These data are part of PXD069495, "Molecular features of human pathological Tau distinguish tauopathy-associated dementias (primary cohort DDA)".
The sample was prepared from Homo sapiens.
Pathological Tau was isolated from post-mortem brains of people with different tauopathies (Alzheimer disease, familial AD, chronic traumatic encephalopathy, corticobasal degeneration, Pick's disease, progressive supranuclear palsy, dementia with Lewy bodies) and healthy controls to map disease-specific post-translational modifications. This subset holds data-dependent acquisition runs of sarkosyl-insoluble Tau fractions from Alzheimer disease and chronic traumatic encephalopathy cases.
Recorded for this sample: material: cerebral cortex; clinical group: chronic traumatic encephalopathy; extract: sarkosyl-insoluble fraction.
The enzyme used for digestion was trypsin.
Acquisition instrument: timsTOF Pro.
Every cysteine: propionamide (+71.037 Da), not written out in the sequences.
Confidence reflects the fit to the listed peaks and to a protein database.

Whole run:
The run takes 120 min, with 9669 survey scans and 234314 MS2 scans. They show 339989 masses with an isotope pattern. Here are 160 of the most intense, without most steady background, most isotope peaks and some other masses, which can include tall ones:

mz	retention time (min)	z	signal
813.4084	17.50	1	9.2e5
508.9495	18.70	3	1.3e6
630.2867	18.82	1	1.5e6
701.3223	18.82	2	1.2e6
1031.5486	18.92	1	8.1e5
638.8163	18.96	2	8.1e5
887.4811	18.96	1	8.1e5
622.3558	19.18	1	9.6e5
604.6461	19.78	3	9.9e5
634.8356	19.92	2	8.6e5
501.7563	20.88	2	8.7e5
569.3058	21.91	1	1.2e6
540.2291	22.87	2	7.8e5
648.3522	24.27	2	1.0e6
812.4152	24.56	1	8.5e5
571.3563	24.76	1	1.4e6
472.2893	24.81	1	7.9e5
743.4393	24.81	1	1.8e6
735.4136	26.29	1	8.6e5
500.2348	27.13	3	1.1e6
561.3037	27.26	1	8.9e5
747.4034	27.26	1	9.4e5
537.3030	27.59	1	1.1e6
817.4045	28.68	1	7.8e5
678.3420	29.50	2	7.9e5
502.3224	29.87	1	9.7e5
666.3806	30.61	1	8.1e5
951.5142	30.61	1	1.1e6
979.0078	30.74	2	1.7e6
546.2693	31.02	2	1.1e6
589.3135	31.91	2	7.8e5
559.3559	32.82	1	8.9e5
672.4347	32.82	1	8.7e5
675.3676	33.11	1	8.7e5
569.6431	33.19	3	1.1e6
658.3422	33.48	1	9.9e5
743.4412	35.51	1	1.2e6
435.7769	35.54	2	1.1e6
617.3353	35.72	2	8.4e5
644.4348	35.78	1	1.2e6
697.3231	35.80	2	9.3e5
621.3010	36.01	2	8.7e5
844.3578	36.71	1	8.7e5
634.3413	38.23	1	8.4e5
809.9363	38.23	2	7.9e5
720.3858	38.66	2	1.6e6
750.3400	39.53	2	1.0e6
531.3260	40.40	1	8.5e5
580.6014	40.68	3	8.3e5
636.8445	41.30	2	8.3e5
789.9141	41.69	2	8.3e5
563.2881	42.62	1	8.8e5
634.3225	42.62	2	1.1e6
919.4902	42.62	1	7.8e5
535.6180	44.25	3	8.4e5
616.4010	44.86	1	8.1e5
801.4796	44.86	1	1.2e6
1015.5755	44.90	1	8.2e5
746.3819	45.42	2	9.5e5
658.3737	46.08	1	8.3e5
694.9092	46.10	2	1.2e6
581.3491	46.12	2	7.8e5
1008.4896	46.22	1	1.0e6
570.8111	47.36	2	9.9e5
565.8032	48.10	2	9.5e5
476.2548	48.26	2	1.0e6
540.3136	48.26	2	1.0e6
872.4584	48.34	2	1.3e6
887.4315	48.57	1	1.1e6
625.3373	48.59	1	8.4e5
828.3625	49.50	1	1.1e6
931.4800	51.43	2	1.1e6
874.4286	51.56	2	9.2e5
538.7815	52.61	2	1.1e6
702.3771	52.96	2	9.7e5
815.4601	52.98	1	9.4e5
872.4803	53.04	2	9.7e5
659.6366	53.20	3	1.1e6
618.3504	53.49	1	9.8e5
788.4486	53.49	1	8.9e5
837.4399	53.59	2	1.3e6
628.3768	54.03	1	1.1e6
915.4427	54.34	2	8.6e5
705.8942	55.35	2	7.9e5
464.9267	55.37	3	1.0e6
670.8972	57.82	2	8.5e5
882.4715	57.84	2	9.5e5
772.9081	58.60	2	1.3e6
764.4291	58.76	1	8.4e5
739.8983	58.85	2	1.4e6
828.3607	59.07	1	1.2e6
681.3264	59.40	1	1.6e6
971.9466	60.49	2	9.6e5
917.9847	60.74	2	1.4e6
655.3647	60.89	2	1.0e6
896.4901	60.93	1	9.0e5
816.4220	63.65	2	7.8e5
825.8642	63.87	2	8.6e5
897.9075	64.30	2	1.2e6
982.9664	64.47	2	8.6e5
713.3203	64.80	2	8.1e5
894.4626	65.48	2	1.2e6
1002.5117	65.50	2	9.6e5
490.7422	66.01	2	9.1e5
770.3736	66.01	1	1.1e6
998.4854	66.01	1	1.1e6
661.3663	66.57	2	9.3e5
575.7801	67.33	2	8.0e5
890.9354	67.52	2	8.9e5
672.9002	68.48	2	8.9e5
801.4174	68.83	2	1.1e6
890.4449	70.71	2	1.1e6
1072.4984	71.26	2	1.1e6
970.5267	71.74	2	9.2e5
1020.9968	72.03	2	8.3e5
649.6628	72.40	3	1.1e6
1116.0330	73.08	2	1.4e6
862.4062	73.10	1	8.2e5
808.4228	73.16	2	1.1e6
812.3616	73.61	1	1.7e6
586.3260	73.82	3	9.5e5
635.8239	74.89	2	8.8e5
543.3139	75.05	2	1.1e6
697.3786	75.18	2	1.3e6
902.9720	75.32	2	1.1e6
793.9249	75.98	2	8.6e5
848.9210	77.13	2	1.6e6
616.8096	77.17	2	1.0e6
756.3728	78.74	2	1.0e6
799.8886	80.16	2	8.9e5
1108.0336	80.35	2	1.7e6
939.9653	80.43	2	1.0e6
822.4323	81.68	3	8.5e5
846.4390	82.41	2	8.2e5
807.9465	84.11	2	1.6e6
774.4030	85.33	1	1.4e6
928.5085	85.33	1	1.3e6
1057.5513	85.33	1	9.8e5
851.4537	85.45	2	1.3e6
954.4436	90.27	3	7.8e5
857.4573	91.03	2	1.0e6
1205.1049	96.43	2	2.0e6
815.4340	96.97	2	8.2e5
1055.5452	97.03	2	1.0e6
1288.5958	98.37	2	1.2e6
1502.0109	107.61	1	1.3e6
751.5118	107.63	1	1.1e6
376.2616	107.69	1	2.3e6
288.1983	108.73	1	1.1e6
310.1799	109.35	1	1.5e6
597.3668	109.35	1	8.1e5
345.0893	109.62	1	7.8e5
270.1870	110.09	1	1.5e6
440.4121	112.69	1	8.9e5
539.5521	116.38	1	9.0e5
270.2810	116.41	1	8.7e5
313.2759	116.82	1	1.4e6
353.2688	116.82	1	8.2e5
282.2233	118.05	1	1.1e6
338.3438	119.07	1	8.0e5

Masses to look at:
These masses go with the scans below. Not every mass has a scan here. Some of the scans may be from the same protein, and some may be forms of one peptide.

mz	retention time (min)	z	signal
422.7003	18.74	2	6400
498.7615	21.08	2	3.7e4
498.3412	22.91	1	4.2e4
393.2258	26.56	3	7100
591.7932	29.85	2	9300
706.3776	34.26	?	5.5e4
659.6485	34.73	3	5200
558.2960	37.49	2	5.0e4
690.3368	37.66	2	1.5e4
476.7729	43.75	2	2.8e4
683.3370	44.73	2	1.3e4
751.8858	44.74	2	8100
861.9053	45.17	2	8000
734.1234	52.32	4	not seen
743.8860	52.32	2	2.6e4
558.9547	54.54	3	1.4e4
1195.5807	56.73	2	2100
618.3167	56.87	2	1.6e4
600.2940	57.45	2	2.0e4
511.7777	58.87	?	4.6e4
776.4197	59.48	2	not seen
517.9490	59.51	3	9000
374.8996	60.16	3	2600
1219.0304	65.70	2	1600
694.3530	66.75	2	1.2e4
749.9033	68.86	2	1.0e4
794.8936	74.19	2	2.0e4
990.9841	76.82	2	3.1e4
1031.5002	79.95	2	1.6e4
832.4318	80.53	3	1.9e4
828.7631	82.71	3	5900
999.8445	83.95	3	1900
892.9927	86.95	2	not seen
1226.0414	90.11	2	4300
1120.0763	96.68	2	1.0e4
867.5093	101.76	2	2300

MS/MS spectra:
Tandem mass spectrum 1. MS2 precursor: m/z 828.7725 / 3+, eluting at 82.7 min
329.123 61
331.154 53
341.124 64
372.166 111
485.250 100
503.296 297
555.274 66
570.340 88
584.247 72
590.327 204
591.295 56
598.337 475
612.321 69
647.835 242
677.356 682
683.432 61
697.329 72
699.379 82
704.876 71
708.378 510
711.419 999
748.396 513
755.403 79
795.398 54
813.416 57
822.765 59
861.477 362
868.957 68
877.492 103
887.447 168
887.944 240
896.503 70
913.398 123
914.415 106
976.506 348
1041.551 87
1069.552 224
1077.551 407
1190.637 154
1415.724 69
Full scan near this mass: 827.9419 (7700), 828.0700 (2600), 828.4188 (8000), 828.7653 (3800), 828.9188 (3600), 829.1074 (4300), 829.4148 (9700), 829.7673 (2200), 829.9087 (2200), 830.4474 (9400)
Candidate sequences:
1. YHALLIPSCPGALTDLASSGSLAR - 0.99
Source protein: Glutamine amidotransferase-like class 1 domain-containing protein 1 (GATD1, Q8NB37)
Ion assignments:
y5 503.296
y6 590.327
y7 677.356
y8 748.396
y9 861.477
y10 976.506
y11 1077.551
y12 1190.637
y15²⁺ 708.378
y16²⁺ 795.398
y18²⁺ 887.447
b3 372.166
b4 485.250
b5 598.337
b6 711.419
b9 1069.552
b11²⁺ 612.321
b12²⁺ 647.835
b16²⁺ 868.957
y15-H2O²⁺ 699.379
b8-H2O 877.492
a5 570.340
a9 1041.551
precursor-H2O³⁺ 822.765
PGALTD internal 555.274
PSCPGA internal 584.247
y18²⁺ M+1 887.944

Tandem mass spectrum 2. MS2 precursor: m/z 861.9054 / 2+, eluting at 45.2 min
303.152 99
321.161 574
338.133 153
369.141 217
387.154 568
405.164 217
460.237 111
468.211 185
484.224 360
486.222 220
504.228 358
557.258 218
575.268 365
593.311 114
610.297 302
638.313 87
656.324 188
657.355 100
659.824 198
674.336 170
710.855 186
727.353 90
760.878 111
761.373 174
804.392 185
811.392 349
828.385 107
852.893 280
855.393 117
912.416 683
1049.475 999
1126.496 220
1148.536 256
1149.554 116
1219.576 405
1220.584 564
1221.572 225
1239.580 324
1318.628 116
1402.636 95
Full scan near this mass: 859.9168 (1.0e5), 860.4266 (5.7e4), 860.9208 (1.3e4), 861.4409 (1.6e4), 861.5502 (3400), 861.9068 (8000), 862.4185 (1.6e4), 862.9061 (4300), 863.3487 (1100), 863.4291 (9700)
Candidate sequences:
1. ISSDTADGKCVQEGNK - 0.90
Source protein: Zinc finger protein 507 (ZNF507, Q8TCN5)
Ion assignments:
y6 674.336
y11 1219.576
y11²⁺ 610.297
b5 504.228
b6 575.268
b10 1049.475
b11 1148.536
y6-H2O 656.324
b5-H2O 486.222
b6-H2O 557.258
precursor-H2O²⁺ 852.893
y11 M+1 1220.584

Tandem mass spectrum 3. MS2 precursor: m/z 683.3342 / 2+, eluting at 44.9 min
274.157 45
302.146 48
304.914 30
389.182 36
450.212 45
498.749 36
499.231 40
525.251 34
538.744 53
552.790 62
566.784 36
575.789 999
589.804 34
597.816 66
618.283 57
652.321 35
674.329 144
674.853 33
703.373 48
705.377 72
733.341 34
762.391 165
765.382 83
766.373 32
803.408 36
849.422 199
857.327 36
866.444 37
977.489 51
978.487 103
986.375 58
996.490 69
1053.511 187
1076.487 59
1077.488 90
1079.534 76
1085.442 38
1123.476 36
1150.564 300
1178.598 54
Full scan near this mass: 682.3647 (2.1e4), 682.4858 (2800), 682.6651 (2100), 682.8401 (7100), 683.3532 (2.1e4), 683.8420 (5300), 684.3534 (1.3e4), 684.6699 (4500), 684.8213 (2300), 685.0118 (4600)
Candidate sequences:
1. NTPGFSGCLSGVR - 0.99
Source protein: Contactin-associated protein 1 (CNTNAP1, P78357)
Ion assignments:
y6 705.377
y7 762.391
y8 849.422
y9 996.490
y9²⁺ 498.749
y10 1053.511
y11 1150.564
y11²⁺ 575.789
y9-H2O 978.487
y11-H2O²⁺ 566.784
b5-H2O 499.231
precursor-H2O²⁺ 674.329
PGFS internal 389.182

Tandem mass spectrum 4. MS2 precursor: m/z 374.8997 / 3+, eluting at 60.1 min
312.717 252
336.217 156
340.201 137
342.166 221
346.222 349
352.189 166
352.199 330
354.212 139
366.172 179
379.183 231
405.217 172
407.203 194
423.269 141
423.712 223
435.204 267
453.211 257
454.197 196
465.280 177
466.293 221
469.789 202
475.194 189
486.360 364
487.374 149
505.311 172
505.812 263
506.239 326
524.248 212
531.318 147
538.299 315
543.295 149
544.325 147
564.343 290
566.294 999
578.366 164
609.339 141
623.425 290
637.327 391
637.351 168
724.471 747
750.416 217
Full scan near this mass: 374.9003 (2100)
Candidate sequences:
1. LADVTHLLLK - 0.98
Source protein: Protein zyg-11 homolog B (ZYG11B, Q9C0D3)
Ion assignments:
y4 486.360
y5 623.425
y6 724.471
y8²⁺ 469.789
y9²⁺ 505.311
b6 637.327
b7 750.416
a6 609.339
THL internal 352.199
DVTH internal 453.211
THLL internal 465.280

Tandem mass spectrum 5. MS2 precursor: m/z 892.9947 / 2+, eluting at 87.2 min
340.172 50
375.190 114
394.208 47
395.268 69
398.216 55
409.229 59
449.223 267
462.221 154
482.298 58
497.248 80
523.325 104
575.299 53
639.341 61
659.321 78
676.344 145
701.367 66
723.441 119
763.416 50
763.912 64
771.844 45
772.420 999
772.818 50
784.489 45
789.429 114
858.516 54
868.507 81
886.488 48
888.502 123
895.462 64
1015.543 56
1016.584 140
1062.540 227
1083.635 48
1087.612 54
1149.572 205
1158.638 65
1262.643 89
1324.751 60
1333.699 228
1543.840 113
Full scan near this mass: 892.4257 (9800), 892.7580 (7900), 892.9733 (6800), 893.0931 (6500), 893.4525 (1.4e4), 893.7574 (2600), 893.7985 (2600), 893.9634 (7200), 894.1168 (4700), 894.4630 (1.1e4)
Candidate sequences:
1. LQPIALSCVLNIGACK - 0.99
Source protein: Peptidyl-prolyl cis-trans isomerase D (PPID, Q08752)
Ion assignments:
y4 449.223
y6 676.344
y7 789.429
y8 888.502
y9 1062.540
y10 1149.572
y10²⁺ 575.299
y11 1262.643
y12 1333.699
y14 1543.840
y14²⁺ 772.420
b5 523.325
b7 723.441
y6-NH3 659.321
y14-H2O²⁺ 763.416
y14-NH3²⁺ 763.912
PIAL internal 395.268
PIALS internal 482.298

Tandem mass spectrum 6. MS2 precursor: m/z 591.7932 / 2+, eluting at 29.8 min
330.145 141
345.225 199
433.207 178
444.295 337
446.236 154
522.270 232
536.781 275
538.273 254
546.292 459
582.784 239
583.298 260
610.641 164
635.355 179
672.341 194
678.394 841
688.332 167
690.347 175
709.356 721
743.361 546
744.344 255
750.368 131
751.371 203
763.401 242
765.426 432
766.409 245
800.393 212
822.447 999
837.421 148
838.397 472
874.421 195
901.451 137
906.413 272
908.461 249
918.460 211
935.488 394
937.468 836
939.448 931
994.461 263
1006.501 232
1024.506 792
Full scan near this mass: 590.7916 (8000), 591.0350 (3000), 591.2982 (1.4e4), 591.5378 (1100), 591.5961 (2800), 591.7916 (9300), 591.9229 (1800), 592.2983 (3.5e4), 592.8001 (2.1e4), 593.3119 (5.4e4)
Candidate sequences:
1. SASDGSSFVVAR - 0.99
Source protein: Golgi-associated plant pathogenesis-related protein 1 (GLIPR2, Q9H4G4)
Ion assignments:
y3 345.225
y4 444.295
y6 678.394
y7 765.426
y8 822.447
y9 937.468
y10 1024.506
y10-H2O 1006.501
precursor-H2O²⁺ 582.784

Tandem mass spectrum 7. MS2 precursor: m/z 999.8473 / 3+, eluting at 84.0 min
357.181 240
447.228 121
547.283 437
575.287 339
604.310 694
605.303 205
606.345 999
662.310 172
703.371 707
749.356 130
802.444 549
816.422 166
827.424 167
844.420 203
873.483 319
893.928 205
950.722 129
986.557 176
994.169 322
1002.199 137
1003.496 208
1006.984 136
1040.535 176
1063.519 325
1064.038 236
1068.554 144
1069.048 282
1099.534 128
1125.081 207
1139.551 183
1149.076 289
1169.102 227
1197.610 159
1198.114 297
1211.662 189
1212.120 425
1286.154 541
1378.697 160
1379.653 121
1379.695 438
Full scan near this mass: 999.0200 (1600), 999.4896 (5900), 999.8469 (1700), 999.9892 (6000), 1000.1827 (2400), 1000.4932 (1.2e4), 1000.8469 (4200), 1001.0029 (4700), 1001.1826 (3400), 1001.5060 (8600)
Candidate sequences:
1. LQDAFSSIGQSCHLDLPQIAVVGGQSAGK - 0.90
Source protein: Dynamin-2 (DNM2, P50570)
Ion assignments:
y6 547.283
y7 604.310
y8 703.371
y9 802.444
y10 873.483
y11 986.557
y13 1211.662
y13²⁺ 606.345
y21²⁺ 1068.554
y22²⁺ 1125.081
y24²⁺ 1212.120
y27²⁺ 1378.697
b3 357.181
b5 575.287
b6 662.310
b7 749.356
b16²⁺ 893.928
b22²⁺ 1197.610
b8-H2O 844.420
b21-NH3²⁺ 1139.551
precursor-NH3³⁺ 994.169
y21²⁺ M+1 1069.048
b22²⁺ M+1 1198.114

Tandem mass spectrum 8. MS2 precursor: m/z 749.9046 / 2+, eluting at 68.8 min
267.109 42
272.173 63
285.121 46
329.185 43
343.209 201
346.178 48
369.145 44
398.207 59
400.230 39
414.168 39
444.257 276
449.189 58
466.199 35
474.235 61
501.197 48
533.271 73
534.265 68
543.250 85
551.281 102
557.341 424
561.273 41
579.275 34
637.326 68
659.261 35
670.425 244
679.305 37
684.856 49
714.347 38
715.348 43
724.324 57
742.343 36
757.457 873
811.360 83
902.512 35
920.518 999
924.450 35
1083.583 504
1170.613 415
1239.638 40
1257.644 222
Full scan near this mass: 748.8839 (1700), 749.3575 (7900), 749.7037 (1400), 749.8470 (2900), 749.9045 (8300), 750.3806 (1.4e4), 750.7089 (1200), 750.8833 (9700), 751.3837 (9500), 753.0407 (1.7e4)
Candidate sequences:
1. LGASSYYSLLTAPR - 0.99
Source protein: Contactin-associated protein 1 (CNTNAP1, P78357)
Ion assignments:
y2 272.173
y3 343.209
y4 444.257
y5 557.341
y6 670.425
y7 757.457
y8 920.518
y9 1083.583
y10 1170.613
y11 1257.644
b4 329.185
b6 579.275
b7 742.343
y8-H2O 902.512
y11-H2O 1239.638
y13-NH3²⁺ 684.856
b5-H2O 398.207
b6-H2O 561.273
b7-H2O 724.324
b8-H2O 811.360
b9-H2O 924.450
a6 551.281
a7 714.347
SYY internal 414.168
SSYY internal 501.197

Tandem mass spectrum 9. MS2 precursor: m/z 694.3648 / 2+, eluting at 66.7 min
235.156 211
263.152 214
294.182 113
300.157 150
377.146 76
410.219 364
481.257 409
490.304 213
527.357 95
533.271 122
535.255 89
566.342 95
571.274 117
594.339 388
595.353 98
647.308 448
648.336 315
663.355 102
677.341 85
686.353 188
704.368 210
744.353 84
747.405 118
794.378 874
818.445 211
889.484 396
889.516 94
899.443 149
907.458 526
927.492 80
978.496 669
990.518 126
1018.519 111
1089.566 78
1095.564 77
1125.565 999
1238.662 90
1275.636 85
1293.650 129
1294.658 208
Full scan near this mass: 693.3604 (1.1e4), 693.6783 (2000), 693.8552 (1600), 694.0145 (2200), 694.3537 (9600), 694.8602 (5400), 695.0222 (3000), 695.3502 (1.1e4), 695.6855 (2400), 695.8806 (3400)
Candidate sequences:
1. [Delta:H(2)C(2)]-HVFAIFNTEQR - 0.85
Source protein: Dynamin-2 (DNM2, P50570)
Ion assignments:
y4 533.271
y5 647.308
y6 794.378
y7 907.458
y8 978.496
y9 1125.565
b2 263.152
b3 410.219
b4 481.257
b5 594.339
a2 235.156
a5 566.342

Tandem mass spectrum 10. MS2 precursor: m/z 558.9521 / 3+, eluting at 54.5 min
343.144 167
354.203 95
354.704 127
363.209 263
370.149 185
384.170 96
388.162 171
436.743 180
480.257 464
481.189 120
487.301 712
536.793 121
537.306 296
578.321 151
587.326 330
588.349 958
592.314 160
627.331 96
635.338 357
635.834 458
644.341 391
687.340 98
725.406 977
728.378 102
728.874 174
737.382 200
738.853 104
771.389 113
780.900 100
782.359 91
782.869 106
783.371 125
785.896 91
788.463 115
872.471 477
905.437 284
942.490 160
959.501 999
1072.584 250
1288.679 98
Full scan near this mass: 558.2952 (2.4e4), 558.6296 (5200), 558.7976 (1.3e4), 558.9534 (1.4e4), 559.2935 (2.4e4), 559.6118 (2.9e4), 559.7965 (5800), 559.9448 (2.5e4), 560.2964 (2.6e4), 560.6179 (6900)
Candidate sequences:
1. NSWNTISFHTGAALR - 0.99
Source protein: Contactin-associated protein 1 (CNTNAP1, P78357)
Ion assignments:
y5 487.301
y6 588.349
y7 725.406
y7²⁺ 363.209
y8 872.471
y8²⁺ 436.743
y9 959.501
y9²⁺ 480.257
y10 1072.584
y10²⁺ 536.793
y11²⁺ 587.326
y12²⁺ 644.341
y13²⁺ 737.382
y14²⁺ 780.900
b3 388.162
y7-H2O²⁺ 354.203
y9-NH3 942.490
y11-H2O²⁺ 578.321
y12-H2O²⁺ 635.338
y12-NH3²⁺ 635.834
y13-H2O²⁺ 728.378
y13-NH3²⁺ 728.874
b3-H2O 370.149

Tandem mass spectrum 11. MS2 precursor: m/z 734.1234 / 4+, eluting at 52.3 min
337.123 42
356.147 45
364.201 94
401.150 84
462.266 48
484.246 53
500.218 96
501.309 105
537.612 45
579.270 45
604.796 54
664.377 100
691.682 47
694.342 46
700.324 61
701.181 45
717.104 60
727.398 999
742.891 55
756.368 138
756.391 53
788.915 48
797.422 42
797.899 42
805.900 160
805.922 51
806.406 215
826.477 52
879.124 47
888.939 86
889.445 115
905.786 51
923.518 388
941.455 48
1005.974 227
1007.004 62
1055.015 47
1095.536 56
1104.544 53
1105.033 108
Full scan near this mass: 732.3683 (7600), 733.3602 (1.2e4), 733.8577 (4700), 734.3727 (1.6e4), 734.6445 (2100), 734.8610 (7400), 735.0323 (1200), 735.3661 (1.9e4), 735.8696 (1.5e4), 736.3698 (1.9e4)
Candidate sequences:
1. AKDTSSEEVNLSHIVPCEPVPEEKPK - 0.90
Source protein: Spartin (SPART, Q8N0X7)
Ion assignments:
y4 501.309
y6 727.398
y6²⁺ 364.201
y7 826.477
y8 923.518
y8²⁺ 462.266
b14²⁺ 756.368
b15²⁺ 805.900
b15³⁺ 537.612
b17²⁺ 941.455
b18²⁺ 1005.974
y10-H2O²⁺ 604.796
b11-NH3²⁺ 579.270
b20-NH3²⁺ 1095.536
PEE internal 356.147
PCE internal 401.150
VPCE internal 500.218
b15²⁺ M+1 806.406

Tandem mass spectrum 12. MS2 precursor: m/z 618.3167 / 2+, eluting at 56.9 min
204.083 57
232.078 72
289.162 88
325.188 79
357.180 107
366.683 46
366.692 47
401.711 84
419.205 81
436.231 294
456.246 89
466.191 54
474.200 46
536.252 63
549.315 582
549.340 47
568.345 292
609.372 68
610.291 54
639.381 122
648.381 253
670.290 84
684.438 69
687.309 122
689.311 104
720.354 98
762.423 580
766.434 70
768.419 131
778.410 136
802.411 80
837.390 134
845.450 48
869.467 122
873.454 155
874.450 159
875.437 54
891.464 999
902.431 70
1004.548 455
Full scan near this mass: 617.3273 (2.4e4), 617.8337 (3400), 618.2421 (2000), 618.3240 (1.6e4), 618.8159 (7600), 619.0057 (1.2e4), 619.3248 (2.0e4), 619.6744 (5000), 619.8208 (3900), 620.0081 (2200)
Candidate sequences:
1. GCIENVIFNR - 0.99
Source protein: Contactin-associated protein 1 (CNTNAP1, P78357)
Ion assignments:
y2 289.162
y3 436.231
y4 549.315
y5 648.381
y6 762.423
y7 891.464
y8 1004.548
b2 232.078
b4 474.200
b6 687.309
y3-NH3 419.205
y7-H2O 873.454
y7-NH3 874.450
b6-NH3 670.290
a2 204.083
IENV internal 456.246

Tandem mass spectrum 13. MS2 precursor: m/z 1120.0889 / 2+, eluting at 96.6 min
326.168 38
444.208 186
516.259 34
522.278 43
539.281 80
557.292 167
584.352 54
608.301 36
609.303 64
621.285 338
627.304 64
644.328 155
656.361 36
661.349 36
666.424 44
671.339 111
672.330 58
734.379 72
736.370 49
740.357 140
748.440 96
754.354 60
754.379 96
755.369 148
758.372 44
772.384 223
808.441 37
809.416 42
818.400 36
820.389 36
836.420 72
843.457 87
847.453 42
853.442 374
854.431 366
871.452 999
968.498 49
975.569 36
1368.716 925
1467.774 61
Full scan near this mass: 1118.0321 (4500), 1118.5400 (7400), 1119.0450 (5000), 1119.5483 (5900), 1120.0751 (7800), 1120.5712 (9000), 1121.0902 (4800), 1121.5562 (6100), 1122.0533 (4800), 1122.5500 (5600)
Candidate sequences:
1. SINELSQVPPPVMLLPDDFK - 0.90
Source protein: Phosphatidylinositol 5-phosphate 4-kinase type-2 gamma (PIP4K2C, Q8TBX8)
Ion assignments:
y5 621.285
y6 734.379
y7 847.453
y12 1368.716
y13 1467.774
b4 444.208
b5 557.292
b6 644.328
b7 772.384
b8 871.452
b9 968.498
b5-H2O 539.281
b6-NH3 627.304
b7-H2O 754.379
b8-H2O 853.442
b8-NH3 854.431
a8 843.457
LPD internal 326.168

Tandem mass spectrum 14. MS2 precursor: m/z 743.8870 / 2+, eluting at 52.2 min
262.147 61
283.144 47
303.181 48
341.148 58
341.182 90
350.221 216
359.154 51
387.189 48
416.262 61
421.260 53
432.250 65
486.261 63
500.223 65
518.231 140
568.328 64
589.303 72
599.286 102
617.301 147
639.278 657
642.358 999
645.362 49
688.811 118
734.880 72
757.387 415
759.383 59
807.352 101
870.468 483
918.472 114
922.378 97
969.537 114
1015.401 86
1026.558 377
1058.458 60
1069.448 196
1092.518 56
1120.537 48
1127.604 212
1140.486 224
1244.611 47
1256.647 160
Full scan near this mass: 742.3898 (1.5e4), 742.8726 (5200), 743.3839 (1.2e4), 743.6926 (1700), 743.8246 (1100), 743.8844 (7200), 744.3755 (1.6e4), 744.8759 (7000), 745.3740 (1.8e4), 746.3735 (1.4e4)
Candidate sequences:
1. VMETGVIDPEIQR - 0.99
Source protein: Contactin-associated protein 1 (CNTNAP1, P78357)
Ion assignments:
y2 303.181
y3 416.262
y5 642.358
y6 757.387
y7 870.468
y8 969.537
y9 1026.558
y10 1127.604
y11 1256.647
b5 518.231
b6 617.301
b5-H2O 500.223
b6-H2O 599.286
a6 589.303
precursor-H2O²⁺ 734.880
ETGV internal 387.189

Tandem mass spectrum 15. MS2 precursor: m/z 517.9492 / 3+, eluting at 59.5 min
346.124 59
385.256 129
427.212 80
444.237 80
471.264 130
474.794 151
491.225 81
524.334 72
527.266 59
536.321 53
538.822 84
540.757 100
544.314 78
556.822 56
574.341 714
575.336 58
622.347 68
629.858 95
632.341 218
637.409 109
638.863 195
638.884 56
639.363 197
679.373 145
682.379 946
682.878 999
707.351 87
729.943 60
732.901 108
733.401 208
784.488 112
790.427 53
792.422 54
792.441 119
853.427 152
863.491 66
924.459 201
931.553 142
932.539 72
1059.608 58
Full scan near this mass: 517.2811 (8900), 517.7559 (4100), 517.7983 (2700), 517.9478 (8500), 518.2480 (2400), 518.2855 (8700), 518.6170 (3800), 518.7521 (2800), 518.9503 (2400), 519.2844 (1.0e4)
Candidate sequences:
1. STSEAQFFLRPLR - 0.99
Source protein: Contactin-associated protein 1 (CNTNAP1, P78357)
Ion assignments:
y3 385.256
y7²⁺ 474.794
y8²⁺ 538.822
y9²⁺ 574.341
y10²⁺ 638.863
y11²⁺ 682.379
y12²⁺ 732.901
y4-NH3 524.334
y5-NH3 637.409
y6-NH3 784.488
y7-NH3 931.553
y8-NH3 1059.608
y10-H2O²⁺ 629.858
y10²⁺ M+1 639.363
y11²⁺ M+1 682.878

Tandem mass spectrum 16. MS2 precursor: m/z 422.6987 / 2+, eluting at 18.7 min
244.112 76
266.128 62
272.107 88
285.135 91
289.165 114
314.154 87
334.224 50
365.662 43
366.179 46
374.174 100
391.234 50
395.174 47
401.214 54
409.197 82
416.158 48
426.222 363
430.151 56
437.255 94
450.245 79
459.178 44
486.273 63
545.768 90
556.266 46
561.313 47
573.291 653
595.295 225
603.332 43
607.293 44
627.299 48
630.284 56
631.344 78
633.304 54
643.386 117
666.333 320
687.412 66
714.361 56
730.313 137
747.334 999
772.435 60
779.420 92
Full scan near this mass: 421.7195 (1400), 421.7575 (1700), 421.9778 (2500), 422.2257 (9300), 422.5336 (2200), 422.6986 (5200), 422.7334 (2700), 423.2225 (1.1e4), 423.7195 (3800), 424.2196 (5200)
Candidate sequences:
1. PCFHGGR - 0.95
Source protein: Contactin-associated protein 1 (CNTNAP1, P78357)
Ion assignments:
y3 289.165
y4 426.222
y5 573.291
y6 747.334
y6²⁺ 374.174
b2 272.107
y4-NH3 409.197
y5-NH3 556.266
y6-NH3 730.313
y6-NH3²⁺ 365.662
a2 244.112
FH internal 285.135

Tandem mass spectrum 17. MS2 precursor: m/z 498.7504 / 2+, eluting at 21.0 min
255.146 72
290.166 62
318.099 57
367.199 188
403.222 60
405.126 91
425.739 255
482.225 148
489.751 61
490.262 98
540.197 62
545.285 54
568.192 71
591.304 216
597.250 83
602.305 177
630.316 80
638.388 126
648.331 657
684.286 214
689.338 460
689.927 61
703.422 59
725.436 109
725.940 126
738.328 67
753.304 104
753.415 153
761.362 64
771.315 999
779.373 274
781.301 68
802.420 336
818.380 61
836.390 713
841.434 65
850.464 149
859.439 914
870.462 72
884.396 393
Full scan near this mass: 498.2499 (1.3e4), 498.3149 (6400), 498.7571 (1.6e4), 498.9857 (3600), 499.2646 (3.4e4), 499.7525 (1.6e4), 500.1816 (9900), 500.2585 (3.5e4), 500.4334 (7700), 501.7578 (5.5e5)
Candidate sequences:
1. HGISGWSPR - 0.99
Source protein: Contactin-associated protein 1 (CNTNAP1, P78357)
Ion assignments:
y4 545.285
y5 602.305
y6 689.338
y7 802.420
y8 859.439
y2-NH3 255.146
y8-H2O 841.434
precursor-H2O²⁺ 489.751

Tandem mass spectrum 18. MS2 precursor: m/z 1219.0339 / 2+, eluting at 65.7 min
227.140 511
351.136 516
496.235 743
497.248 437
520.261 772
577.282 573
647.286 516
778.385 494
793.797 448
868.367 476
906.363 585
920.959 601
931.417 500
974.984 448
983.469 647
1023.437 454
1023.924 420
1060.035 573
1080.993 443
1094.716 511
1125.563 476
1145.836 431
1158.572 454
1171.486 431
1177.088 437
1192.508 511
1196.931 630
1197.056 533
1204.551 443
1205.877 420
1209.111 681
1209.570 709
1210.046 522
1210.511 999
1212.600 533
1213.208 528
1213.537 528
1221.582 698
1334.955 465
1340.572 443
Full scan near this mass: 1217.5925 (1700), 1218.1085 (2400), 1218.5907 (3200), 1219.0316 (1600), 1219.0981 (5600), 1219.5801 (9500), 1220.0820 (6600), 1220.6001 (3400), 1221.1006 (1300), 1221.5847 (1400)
Candidate sequences:
1. FMIQGGDFSNQN[Deamidated]GTGGESIYGEK - 0.25
2. FMIQGGDFSN[Deamidated]QNGTGGESIYGEK - 0.15
Source protein: Peptidyl-prolyl cis-trans isomerase D (PPID, Q08752), if the peptide is right
Ion assignments (first sequence):
y4 496.235
y20²⁺ 1023.437
b4 520.261
b5 577.282
b12 1340.572
precursor-H2O²⁺ 1210.046
precursor-NH3²⁺ 1210.511

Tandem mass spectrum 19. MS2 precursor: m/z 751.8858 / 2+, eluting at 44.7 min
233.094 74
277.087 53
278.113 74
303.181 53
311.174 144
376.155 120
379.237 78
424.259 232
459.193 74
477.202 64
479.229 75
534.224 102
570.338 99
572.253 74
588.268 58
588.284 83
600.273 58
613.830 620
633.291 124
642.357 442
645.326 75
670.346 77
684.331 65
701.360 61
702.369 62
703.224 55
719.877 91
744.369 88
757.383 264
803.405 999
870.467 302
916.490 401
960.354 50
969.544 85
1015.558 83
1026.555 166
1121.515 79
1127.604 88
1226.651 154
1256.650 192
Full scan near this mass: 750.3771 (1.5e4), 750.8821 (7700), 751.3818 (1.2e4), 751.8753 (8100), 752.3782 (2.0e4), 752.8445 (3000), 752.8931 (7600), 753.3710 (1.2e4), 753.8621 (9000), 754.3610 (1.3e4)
Against scan 14, this peptide measures about 16.00 Da heavier. Recurring here: scan 14's y2, y5, y6, y7, y8, y9, y10 and y11. Moved by the same mass: that scan's b5 to 534.224, b6 to 633.291.
Candidate sequences:
1. VM[Oxidation]ETGVIDPEIQR - 0.99
Source protein: Contactin-associated protein 1 (CNTNAP1, P78357)
Ion assignments:
y2 303.181
y5 642.357
y6 757.383
y7 870.467
y8 969.544
y9 1026.555
y10 1127.604
y11 1256.650
b3 376.155
b4 477.202
b5 534.224
b6 633.291
b4-H2O 459.193
precursor-CH4SO²⁺ 719.877
Probably mixed in: YNPNVLPVQCTGK [z=2] - b2 278.113, y4 479.229, b6 701.360, y7 803.405, y8 916.490, y9 1015.558, y11 1226.651

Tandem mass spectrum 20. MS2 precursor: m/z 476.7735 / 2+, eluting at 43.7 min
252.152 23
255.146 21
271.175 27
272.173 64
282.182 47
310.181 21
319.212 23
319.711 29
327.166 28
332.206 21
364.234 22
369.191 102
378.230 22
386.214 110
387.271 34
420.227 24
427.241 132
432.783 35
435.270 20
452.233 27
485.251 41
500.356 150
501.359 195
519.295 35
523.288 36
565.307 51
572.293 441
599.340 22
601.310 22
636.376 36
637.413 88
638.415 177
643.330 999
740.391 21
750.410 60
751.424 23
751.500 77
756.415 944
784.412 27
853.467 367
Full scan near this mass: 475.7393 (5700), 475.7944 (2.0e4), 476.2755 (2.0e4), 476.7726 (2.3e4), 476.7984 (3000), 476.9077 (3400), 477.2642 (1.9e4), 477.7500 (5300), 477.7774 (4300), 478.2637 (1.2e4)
Candidate sequences:
1. VPLAWNPR - 0.99
Source protein: Contactin-associated protein 1 (CNTNAP1, P78357)
Ion assignments:
y2 272.173
y3 386.214
y4 572.293
y5 643.330
y6 756.415
y7 853.467
y7²⁺ 427.241
y2-NH3 255.146
y3-NH3 369.191
PLA internal 282.182
LAWN internal 485.251

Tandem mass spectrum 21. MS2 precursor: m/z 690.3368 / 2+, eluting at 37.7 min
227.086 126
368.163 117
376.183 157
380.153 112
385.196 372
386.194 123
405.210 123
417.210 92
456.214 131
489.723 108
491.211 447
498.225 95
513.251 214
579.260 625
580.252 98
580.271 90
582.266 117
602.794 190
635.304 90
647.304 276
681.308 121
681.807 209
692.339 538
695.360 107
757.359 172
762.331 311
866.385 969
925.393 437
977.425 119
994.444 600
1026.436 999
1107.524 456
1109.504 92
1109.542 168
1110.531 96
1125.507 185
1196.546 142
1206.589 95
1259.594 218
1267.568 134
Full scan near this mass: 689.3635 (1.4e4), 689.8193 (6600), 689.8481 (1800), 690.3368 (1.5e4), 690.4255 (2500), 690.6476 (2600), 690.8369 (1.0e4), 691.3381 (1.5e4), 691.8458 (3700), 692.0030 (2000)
Candidate sequences: unknown

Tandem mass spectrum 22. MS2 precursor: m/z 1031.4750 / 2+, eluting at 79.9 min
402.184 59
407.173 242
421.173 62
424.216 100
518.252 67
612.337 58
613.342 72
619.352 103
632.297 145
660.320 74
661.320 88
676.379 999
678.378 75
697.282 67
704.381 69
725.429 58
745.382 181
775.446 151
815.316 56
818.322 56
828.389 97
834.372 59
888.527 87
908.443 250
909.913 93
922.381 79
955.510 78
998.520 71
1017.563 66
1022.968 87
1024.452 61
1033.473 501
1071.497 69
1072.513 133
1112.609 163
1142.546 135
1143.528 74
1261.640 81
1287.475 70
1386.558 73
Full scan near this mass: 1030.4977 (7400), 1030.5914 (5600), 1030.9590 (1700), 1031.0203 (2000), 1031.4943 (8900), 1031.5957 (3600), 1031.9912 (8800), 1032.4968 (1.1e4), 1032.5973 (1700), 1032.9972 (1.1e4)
Candidate sequences:
1. WGYYGCDEELVGPLYAR - 0.99
Source protein: Contactin-associated protein 1 (CNTNAP1, P78357)
Ion assignments:
y5 619.352
y6 676.379
y7 775.446
y8 888.527
y9 1017.563
y11 1261.640
y14²⁺ 828.389
y15²⁺ 909.913
b3 407.173
b10 1287.475
b11 1386.558
precursor-NH3²⁺ 1022.968

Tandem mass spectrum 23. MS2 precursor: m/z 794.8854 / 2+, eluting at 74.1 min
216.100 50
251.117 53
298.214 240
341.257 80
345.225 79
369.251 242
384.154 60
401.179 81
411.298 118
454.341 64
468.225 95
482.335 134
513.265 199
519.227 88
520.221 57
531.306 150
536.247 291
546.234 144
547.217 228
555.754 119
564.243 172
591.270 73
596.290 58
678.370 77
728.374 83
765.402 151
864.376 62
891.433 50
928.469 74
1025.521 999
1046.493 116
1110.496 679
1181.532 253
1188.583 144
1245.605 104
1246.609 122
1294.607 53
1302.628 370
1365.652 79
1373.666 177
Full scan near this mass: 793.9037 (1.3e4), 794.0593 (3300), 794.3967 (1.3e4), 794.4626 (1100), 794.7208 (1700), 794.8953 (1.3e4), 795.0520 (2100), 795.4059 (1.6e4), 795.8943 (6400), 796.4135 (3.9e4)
Candidate sequences:
1. NTAGGYPYSFWIGR - 0.99
Source protein: Contactin-associated protein 1 (CNTNAP1, P78357)
Ion assignments:
y3 345.225
y4 531.306
y5 678.370
y6 765.402
y7 928.469
y8 1025.521
y8²⁺ 513.265
y9 1188.583
y10 1245.605
y11 1302.628
y12 1373.666
b2 216.100
b5 401.179
b6 564.243
b5-NH3 384.154
b6-H2O 546.234
b6-NH3 547.217
a6 536.247
y10 M+1 1246.609

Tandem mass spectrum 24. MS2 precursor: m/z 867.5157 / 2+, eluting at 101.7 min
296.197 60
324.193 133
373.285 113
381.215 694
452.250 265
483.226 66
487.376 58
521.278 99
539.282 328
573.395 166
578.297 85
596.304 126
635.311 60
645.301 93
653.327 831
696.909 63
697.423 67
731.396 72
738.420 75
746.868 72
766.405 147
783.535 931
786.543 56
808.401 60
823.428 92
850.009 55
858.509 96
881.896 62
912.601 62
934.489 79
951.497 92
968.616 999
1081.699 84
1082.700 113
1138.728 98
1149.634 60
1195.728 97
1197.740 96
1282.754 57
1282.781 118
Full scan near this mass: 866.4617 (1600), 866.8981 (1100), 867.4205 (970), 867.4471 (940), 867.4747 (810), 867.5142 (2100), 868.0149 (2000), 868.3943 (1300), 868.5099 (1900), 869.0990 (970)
Candidate sequences: unknown

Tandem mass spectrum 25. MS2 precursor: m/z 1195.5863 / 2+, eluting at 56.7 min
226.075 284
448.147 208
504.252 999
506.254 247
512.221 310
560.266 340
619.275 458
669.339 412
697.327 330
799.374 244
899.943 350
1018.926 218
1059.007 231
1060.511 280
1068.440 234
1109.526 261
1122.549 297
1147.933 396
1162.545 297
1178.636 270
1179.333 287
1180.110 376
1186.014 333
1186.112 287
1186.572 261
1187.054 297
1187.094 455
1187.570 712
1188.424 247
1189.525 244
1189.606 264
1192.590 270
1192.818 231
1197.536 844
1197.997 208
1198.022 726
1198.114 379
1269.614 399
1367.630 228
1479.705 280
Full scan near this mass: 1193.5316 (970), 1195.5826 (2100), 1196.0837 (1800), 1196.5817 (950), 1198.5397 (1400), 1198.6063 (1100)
Candidate sequences:
1. TATQTGHTLLEDYQIVDNSQR - 0.90
Source protein: Spartin (SPART, Q8N0X7)
Ion assignments:
y4 504.252
y5 619.275
y9 1122.549
y12 1479.705
y18²⁺ 1059.007
y19²⁺ 1109.526
b6 560.266
b7 697.327
precursor-H2O²⁺ 1186.572
precursor-NH3²⁺ 1187.054

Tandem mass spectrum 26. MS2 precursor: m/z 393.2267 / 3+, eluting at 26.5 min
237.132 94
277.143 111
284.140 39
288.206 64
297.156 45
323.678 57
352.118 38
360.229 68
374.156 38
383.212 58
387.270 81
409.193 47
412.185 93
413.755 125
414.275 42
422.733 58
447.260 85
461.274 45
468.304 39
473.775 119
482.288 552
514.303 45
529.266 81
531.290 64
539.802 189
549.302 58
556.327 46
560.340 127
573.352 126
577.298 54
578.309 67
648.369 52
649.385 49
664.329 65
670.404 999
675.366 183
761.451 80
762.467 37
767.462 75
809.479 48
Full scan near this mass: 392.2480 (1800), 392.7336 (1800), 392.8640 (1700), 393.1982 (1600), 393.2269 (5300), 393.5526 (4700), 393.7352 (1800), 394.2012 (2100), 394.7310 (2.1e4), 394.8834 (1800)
Candidate sequences:
1. VDHRPWVLR - 0.99
Source protein: Contactin-associated protein 1 (CNTNAP1, P78357)
Ion assignments:
y2 288.206
y3 387.270
y4 573.352
y5 670.404
y6²⁺ 413.755
y7²⁺ 482.288
y8²⁺ 539.802
y4-NH3 556.327
y6-NH3 809.479
y7-NH3²⁺ 473.775
y8-NH3²⁺ 531.290
PW internal 284.140
PWV internal 383.212
DHR internal 409.193
HRPW internal 577.298

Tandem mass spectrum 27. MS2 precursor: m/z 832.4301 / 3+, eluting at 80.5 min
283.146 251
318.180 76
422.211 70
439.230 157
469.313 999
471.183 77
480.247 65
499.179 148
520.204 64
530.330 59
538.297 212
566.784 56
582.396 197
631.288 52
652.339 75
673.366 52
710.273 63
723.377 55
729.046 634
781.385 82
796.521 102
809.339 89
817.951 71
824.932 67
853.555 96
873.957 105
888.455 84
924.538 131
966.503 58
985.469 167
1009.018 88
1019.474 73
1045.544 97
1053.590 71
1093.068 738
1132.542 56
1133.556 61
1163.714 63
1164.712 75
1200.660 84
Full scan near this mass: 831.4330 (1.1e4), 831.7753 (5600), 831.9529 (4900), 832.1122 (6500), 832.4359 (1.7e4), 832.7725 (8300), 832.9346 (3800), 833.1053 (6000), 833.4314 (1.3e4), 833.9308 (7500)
Candidate sequences:
1. YFPAGNVVNEGFFEENVLPPKK - 0.90
Source protein: Golgi-associated plant pathogenesis-related protein 1 (GLIPR2, Q9H4G4)
Ion assignments:
y4 469.313
y5 582.396
y8 924.538
y9 1053.590
y10 1200.660
y15²⁺ 873.957
y18²⁺ 1009.018
y20²⁺ 1093.068
y20³⁺ 729.046
a2 283.146
PAGNV internal 439.230
FEEN internal 520.204
PAGNVV internal 538.297

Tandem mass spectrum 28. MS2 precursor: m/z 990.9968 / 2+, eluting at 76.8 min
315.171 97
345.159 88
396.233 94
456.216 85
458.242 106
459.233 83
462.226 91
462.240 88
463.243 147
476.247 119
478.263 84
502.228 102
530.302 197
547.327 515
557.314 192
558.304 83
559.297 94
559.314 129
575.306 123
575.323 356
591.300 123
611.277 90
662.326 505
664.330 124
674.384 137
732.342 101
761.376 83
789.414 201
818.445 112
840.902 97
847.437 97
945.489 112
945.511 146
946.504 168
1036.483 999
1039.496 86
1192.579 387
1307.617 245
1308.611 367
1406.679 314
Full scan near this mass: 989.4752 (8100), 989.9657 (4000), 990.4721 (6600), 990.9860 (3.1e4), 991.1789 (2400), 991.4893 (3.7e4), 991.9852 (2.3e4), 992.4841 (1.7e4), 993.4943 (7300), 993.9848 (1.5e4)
Candidate sequences:
1. VSQFLVDGVCTVANCVGK - 0.90
Source protein: Spartin (SPART, Q8N0X7)
Ion assignments:
y5 591.300
y6 662.326
y9 1036.483
y11 1192.579
y12 1307.617
y13 1406.679
b3 315.171
b4 462.240
b5 575.323
b6 674.384
b7 789.414
b9 945.511
b5-H2O 557.314
a5 547.327
y12 M+1 1308.611

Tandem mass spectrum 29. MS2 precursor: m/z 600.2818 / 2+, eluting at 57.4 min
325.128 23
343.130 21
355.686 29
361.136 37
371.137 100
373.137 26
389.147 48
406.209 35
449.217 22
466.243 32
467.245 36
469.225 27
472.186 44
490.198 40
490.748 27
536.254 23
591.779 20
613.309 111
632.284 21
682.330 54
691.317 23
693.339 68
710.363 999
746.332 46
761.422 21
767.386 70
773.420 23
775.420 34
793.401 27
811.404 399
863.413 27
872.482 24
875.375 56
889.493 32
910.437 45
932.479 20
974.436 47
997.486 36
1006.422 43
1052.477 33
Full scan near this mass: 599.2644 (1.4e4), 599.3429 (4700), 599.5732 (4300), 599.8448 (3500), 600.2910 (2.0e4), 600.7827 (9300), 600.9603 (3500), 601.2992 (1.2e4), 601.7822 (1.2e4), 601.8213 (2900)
Candidate sequences:
1. DSWTPFYQR - 0.99
Source protein: Contactin-associated protein 1 (CNTNAP1, P78357)
Ion assignments:
y3 466.243
y4 613.309
y5 710.363
y5²⁺ 355.686
y6 811.404
y6²⁺ 406.209
y7 997.486
b3 389.147
b4 490.198
y3-NH3 449.217
y5-NH3 693.339
y6-H2O 793.401
b3-H2O 371.137
b4-H2O 472.186
PFYQ internal 536.254

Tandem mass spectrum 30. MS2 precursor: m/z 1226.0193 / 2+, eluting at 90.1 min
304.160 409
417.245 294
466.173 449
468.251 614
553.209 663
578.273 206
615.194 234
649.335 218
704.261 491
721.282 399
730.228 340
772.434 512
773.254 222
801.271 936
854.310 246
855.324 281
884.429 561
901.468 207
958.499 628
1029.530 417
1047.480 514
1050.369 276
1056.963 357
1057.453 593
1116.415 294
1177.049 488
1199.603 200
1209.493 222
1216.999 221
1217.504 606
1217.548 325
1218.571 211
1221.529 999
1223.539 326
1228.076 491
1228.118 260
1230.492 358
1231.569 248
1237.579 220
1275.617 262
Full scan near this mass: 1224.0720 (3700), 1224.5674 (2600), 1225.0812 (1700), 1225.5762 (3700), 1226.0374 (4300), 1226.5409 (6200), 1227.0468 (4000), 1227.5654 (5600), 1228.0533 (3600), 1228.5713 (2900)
Candidate sequences:
1. CYQSWDDFICYCELTGYK selected as M+1 - 0.99
Source protein: Contactin-associated protein 1 (CNTNAP1, P78357)
Ion assignments:
y4 468.251
y7 884.429
y8 1047.480
y9 1221.529
y16²⁺ 1056.963
b3 466.173
b4 553.209
b6 854.310
b8 1116.415
b5-H2O 721.282
precursor-NH3²⁺ 1216.999
precursor-NH3²⁺ M+1 1217.504

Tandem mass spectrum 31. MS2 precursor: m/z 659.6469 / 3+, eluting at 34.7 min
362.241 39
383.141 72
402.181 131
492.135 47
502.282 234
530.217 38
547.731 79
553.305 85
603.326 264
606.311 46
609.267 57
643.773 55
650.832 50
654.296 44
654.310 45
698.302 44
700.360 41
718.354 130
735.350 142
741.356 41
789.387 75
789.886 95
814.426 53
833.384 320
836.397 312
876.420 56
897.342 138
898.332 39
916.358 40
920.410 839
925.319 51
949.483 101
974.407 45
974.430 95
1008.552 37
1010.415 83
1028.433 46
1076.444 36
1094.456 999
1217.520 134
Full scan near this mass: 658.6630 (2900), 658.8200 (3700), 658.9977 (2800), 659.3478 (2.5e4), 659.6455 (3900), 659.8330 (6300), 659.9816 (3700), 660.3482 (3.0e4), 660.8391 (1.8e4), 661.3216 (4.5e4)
Candidate sequences:
1. QPCPSESDIITEEDKSK - 0.90
Source protein: PC4 and SFRS1-interacting protein (PSIP1, O75475)
Ion assignments:
y3 362.241
y5 606.311
y6 735.350
y7 836.397
y8 949.483
y14²⁺ 789.387
y15²⁺ 876.420
b9 1028.433
b3-NH3 383.141
b8-H2O 897.342
b8-NH3 898.332
b9-H2O 1010.415
y14²⁺ M+1 789.886

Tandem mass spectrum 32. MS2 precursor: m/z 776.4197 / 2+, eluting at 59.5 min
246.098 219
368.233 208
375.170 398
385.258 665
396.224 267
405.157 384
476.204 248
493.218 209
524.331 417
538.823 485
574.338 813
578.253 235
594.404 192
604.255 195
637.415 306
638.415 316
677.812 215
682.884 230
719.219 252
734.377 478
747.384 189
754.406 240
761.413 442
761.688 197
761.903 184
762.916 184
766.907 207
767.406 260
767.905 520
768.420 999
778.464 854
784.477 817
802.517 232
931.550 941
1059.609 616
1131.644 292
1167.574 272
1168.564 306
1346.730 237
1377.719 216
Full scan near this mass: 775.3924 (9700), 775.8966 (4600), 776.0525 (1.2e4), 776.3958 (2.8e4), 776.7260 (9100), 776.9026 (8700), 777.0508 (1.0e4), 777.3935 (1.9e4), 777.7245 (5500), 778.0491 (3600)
Same neutral mass as scan 15, in a different charge state and at about the same time. Recurring here: that scan's y3, y8²⁺ and y9²⁺.
Candidate sequences:
1. STSEAQFFLRPLR - 0.90
Source protein: Contactin-associated protein 1 (CNTNAP1, P78357)
Ion assignments:
y3 385.258
y8²⁺ 538.823
y9²⁺ 574.338
b4 405.157
b5 476.204
b6 604.255
b10 1167.574
b12 1377.719
y3-NH3 368.233
y4-NH3 524.331
y5-NH3 637.415
y6-NH3 784.477
y7-NH3 931.550
y8-NH3 1059.609
y11-NH3 1346.730
precursor-H2O²⁺ 767.406
precursor-NH3²⁺ 767.905

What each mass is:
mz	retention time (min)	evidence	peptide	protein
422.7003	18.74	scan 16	PCFHGGR	CNTNAP1
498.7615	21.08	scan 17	HGISGWSPR	CNTNAP1
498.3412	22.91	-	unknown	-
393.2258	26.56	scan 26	VDHRPWVLR	CNTNAP1
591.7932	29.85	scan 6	SASDGSSFVVAR	GLIPR2
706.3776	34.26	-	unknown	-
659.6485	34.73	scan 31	QPCPSESDIITEEDKSK	PSIP1
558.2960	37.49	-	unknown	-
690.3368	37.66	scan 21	unknown	-
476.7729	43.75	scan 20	VPLAWNPR	CNTNAP1
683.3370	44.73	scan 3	NTPGFSGCLSGVR	CNTNAP1
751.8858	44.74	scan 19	VM[Oxidation]ETGVIDPEIQR	CNTNAP1
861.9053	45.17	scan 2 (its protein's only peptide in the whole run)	ISSDTADGKCVQEGNK	ZNF507 (rests on one peptide)
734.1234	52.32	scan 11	AKDTSSEEVNLSHIVPCEPVPEEKPK	SPART
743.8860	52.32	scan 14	VMETGVIDPEIQR	CNTNAP1
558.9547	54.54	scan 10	NSWNTISFHTGAALR	CNTNAP1
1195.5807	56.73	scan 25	TATQTGHTLLEDYQIVDNSQR	SPART
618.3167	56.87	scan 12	GCIENVIFNR	CNTNAP1
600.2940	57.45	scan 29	DSWTPFYQR	CNTNAP1
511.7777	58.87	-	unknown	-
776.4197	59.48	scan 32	STSEAQFFLRPLR	CNTNAP1
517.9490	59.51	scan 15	STSEAQFFLRPLR	CNTNAP1
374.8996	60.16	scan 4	LADVTHLLLK	ZYG11B
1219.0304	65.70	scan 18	FMIQGGDFSNQN[Deamidated]GTGGESIYGEK (only a guess)	PPID, if the peptide is right
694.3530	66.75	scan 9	[Delta:H(2)C(2)]-HVFAIFNTEQR	DNM2
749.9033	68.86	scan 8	LGASSYYSLLTAPR	CNTNAP1
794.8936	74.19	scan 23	NTAGGYPYSFWIGR	CNTNAP1
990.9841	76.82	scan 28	VSQFLVDGVCTVANCVGK	SPART
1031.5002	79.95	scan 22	WGYYGCDEELVGPLYAR	CNTNAP1
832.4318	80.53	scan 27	YFPAGNVVNEGFFEENVLPPKK	GLIPR2
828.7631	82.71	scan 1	YHALLIPSCPGALTDLASSGSLAR	GATD1
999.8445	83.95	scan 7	LQDAFSSIGQSCHLDLPQIAVVGGQSAGK	DNM2
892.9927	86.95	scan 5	LQPIALSCVLNIGACK	PPID
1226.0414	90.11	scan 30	CYQSWDDFICYCELTGYK selected as M+1	CNTNAP1
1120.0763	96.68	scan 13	SINELSQVPPPVMLLPDDFK	PIP4K2C
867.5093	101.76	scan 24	unknown	-

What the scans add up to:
- Scans 3, 8, 10, 12, 14, 15, 16, 17, 19, 20, 22, 23, 26, 29, 30 and 32: 14 peptides of Contactin-associated protein 1 (CNTNAP1, P78357). These scans cover residues 20-36, 38-51, 56-64, 109-117, 149-156, 322-331, 555-572, 684-697, 765-777, 783-797, 891-899, 967-973, 1188-1200 and 1202-1214 of its 1384 residues.
- Scans 6 and 27: 2 peptides of Golgi-associated plant pathogenesis-related protein 1 (GLIPR2, Q9H4G4). These scans cover residues 121-154 of its 154 residues.
- Scans 7 and 9: 2 peptides of Dynamin-2 (DNM2, P50570). These scans cover residues 16-44 and 584-594 of its 870 residues.
- Scans 11, 25 and 28: 3 peptides of Spartin (SPART, Q8N0X7). These scans cover residues 389-414, 490-507 and 616-636 of its 666 residues.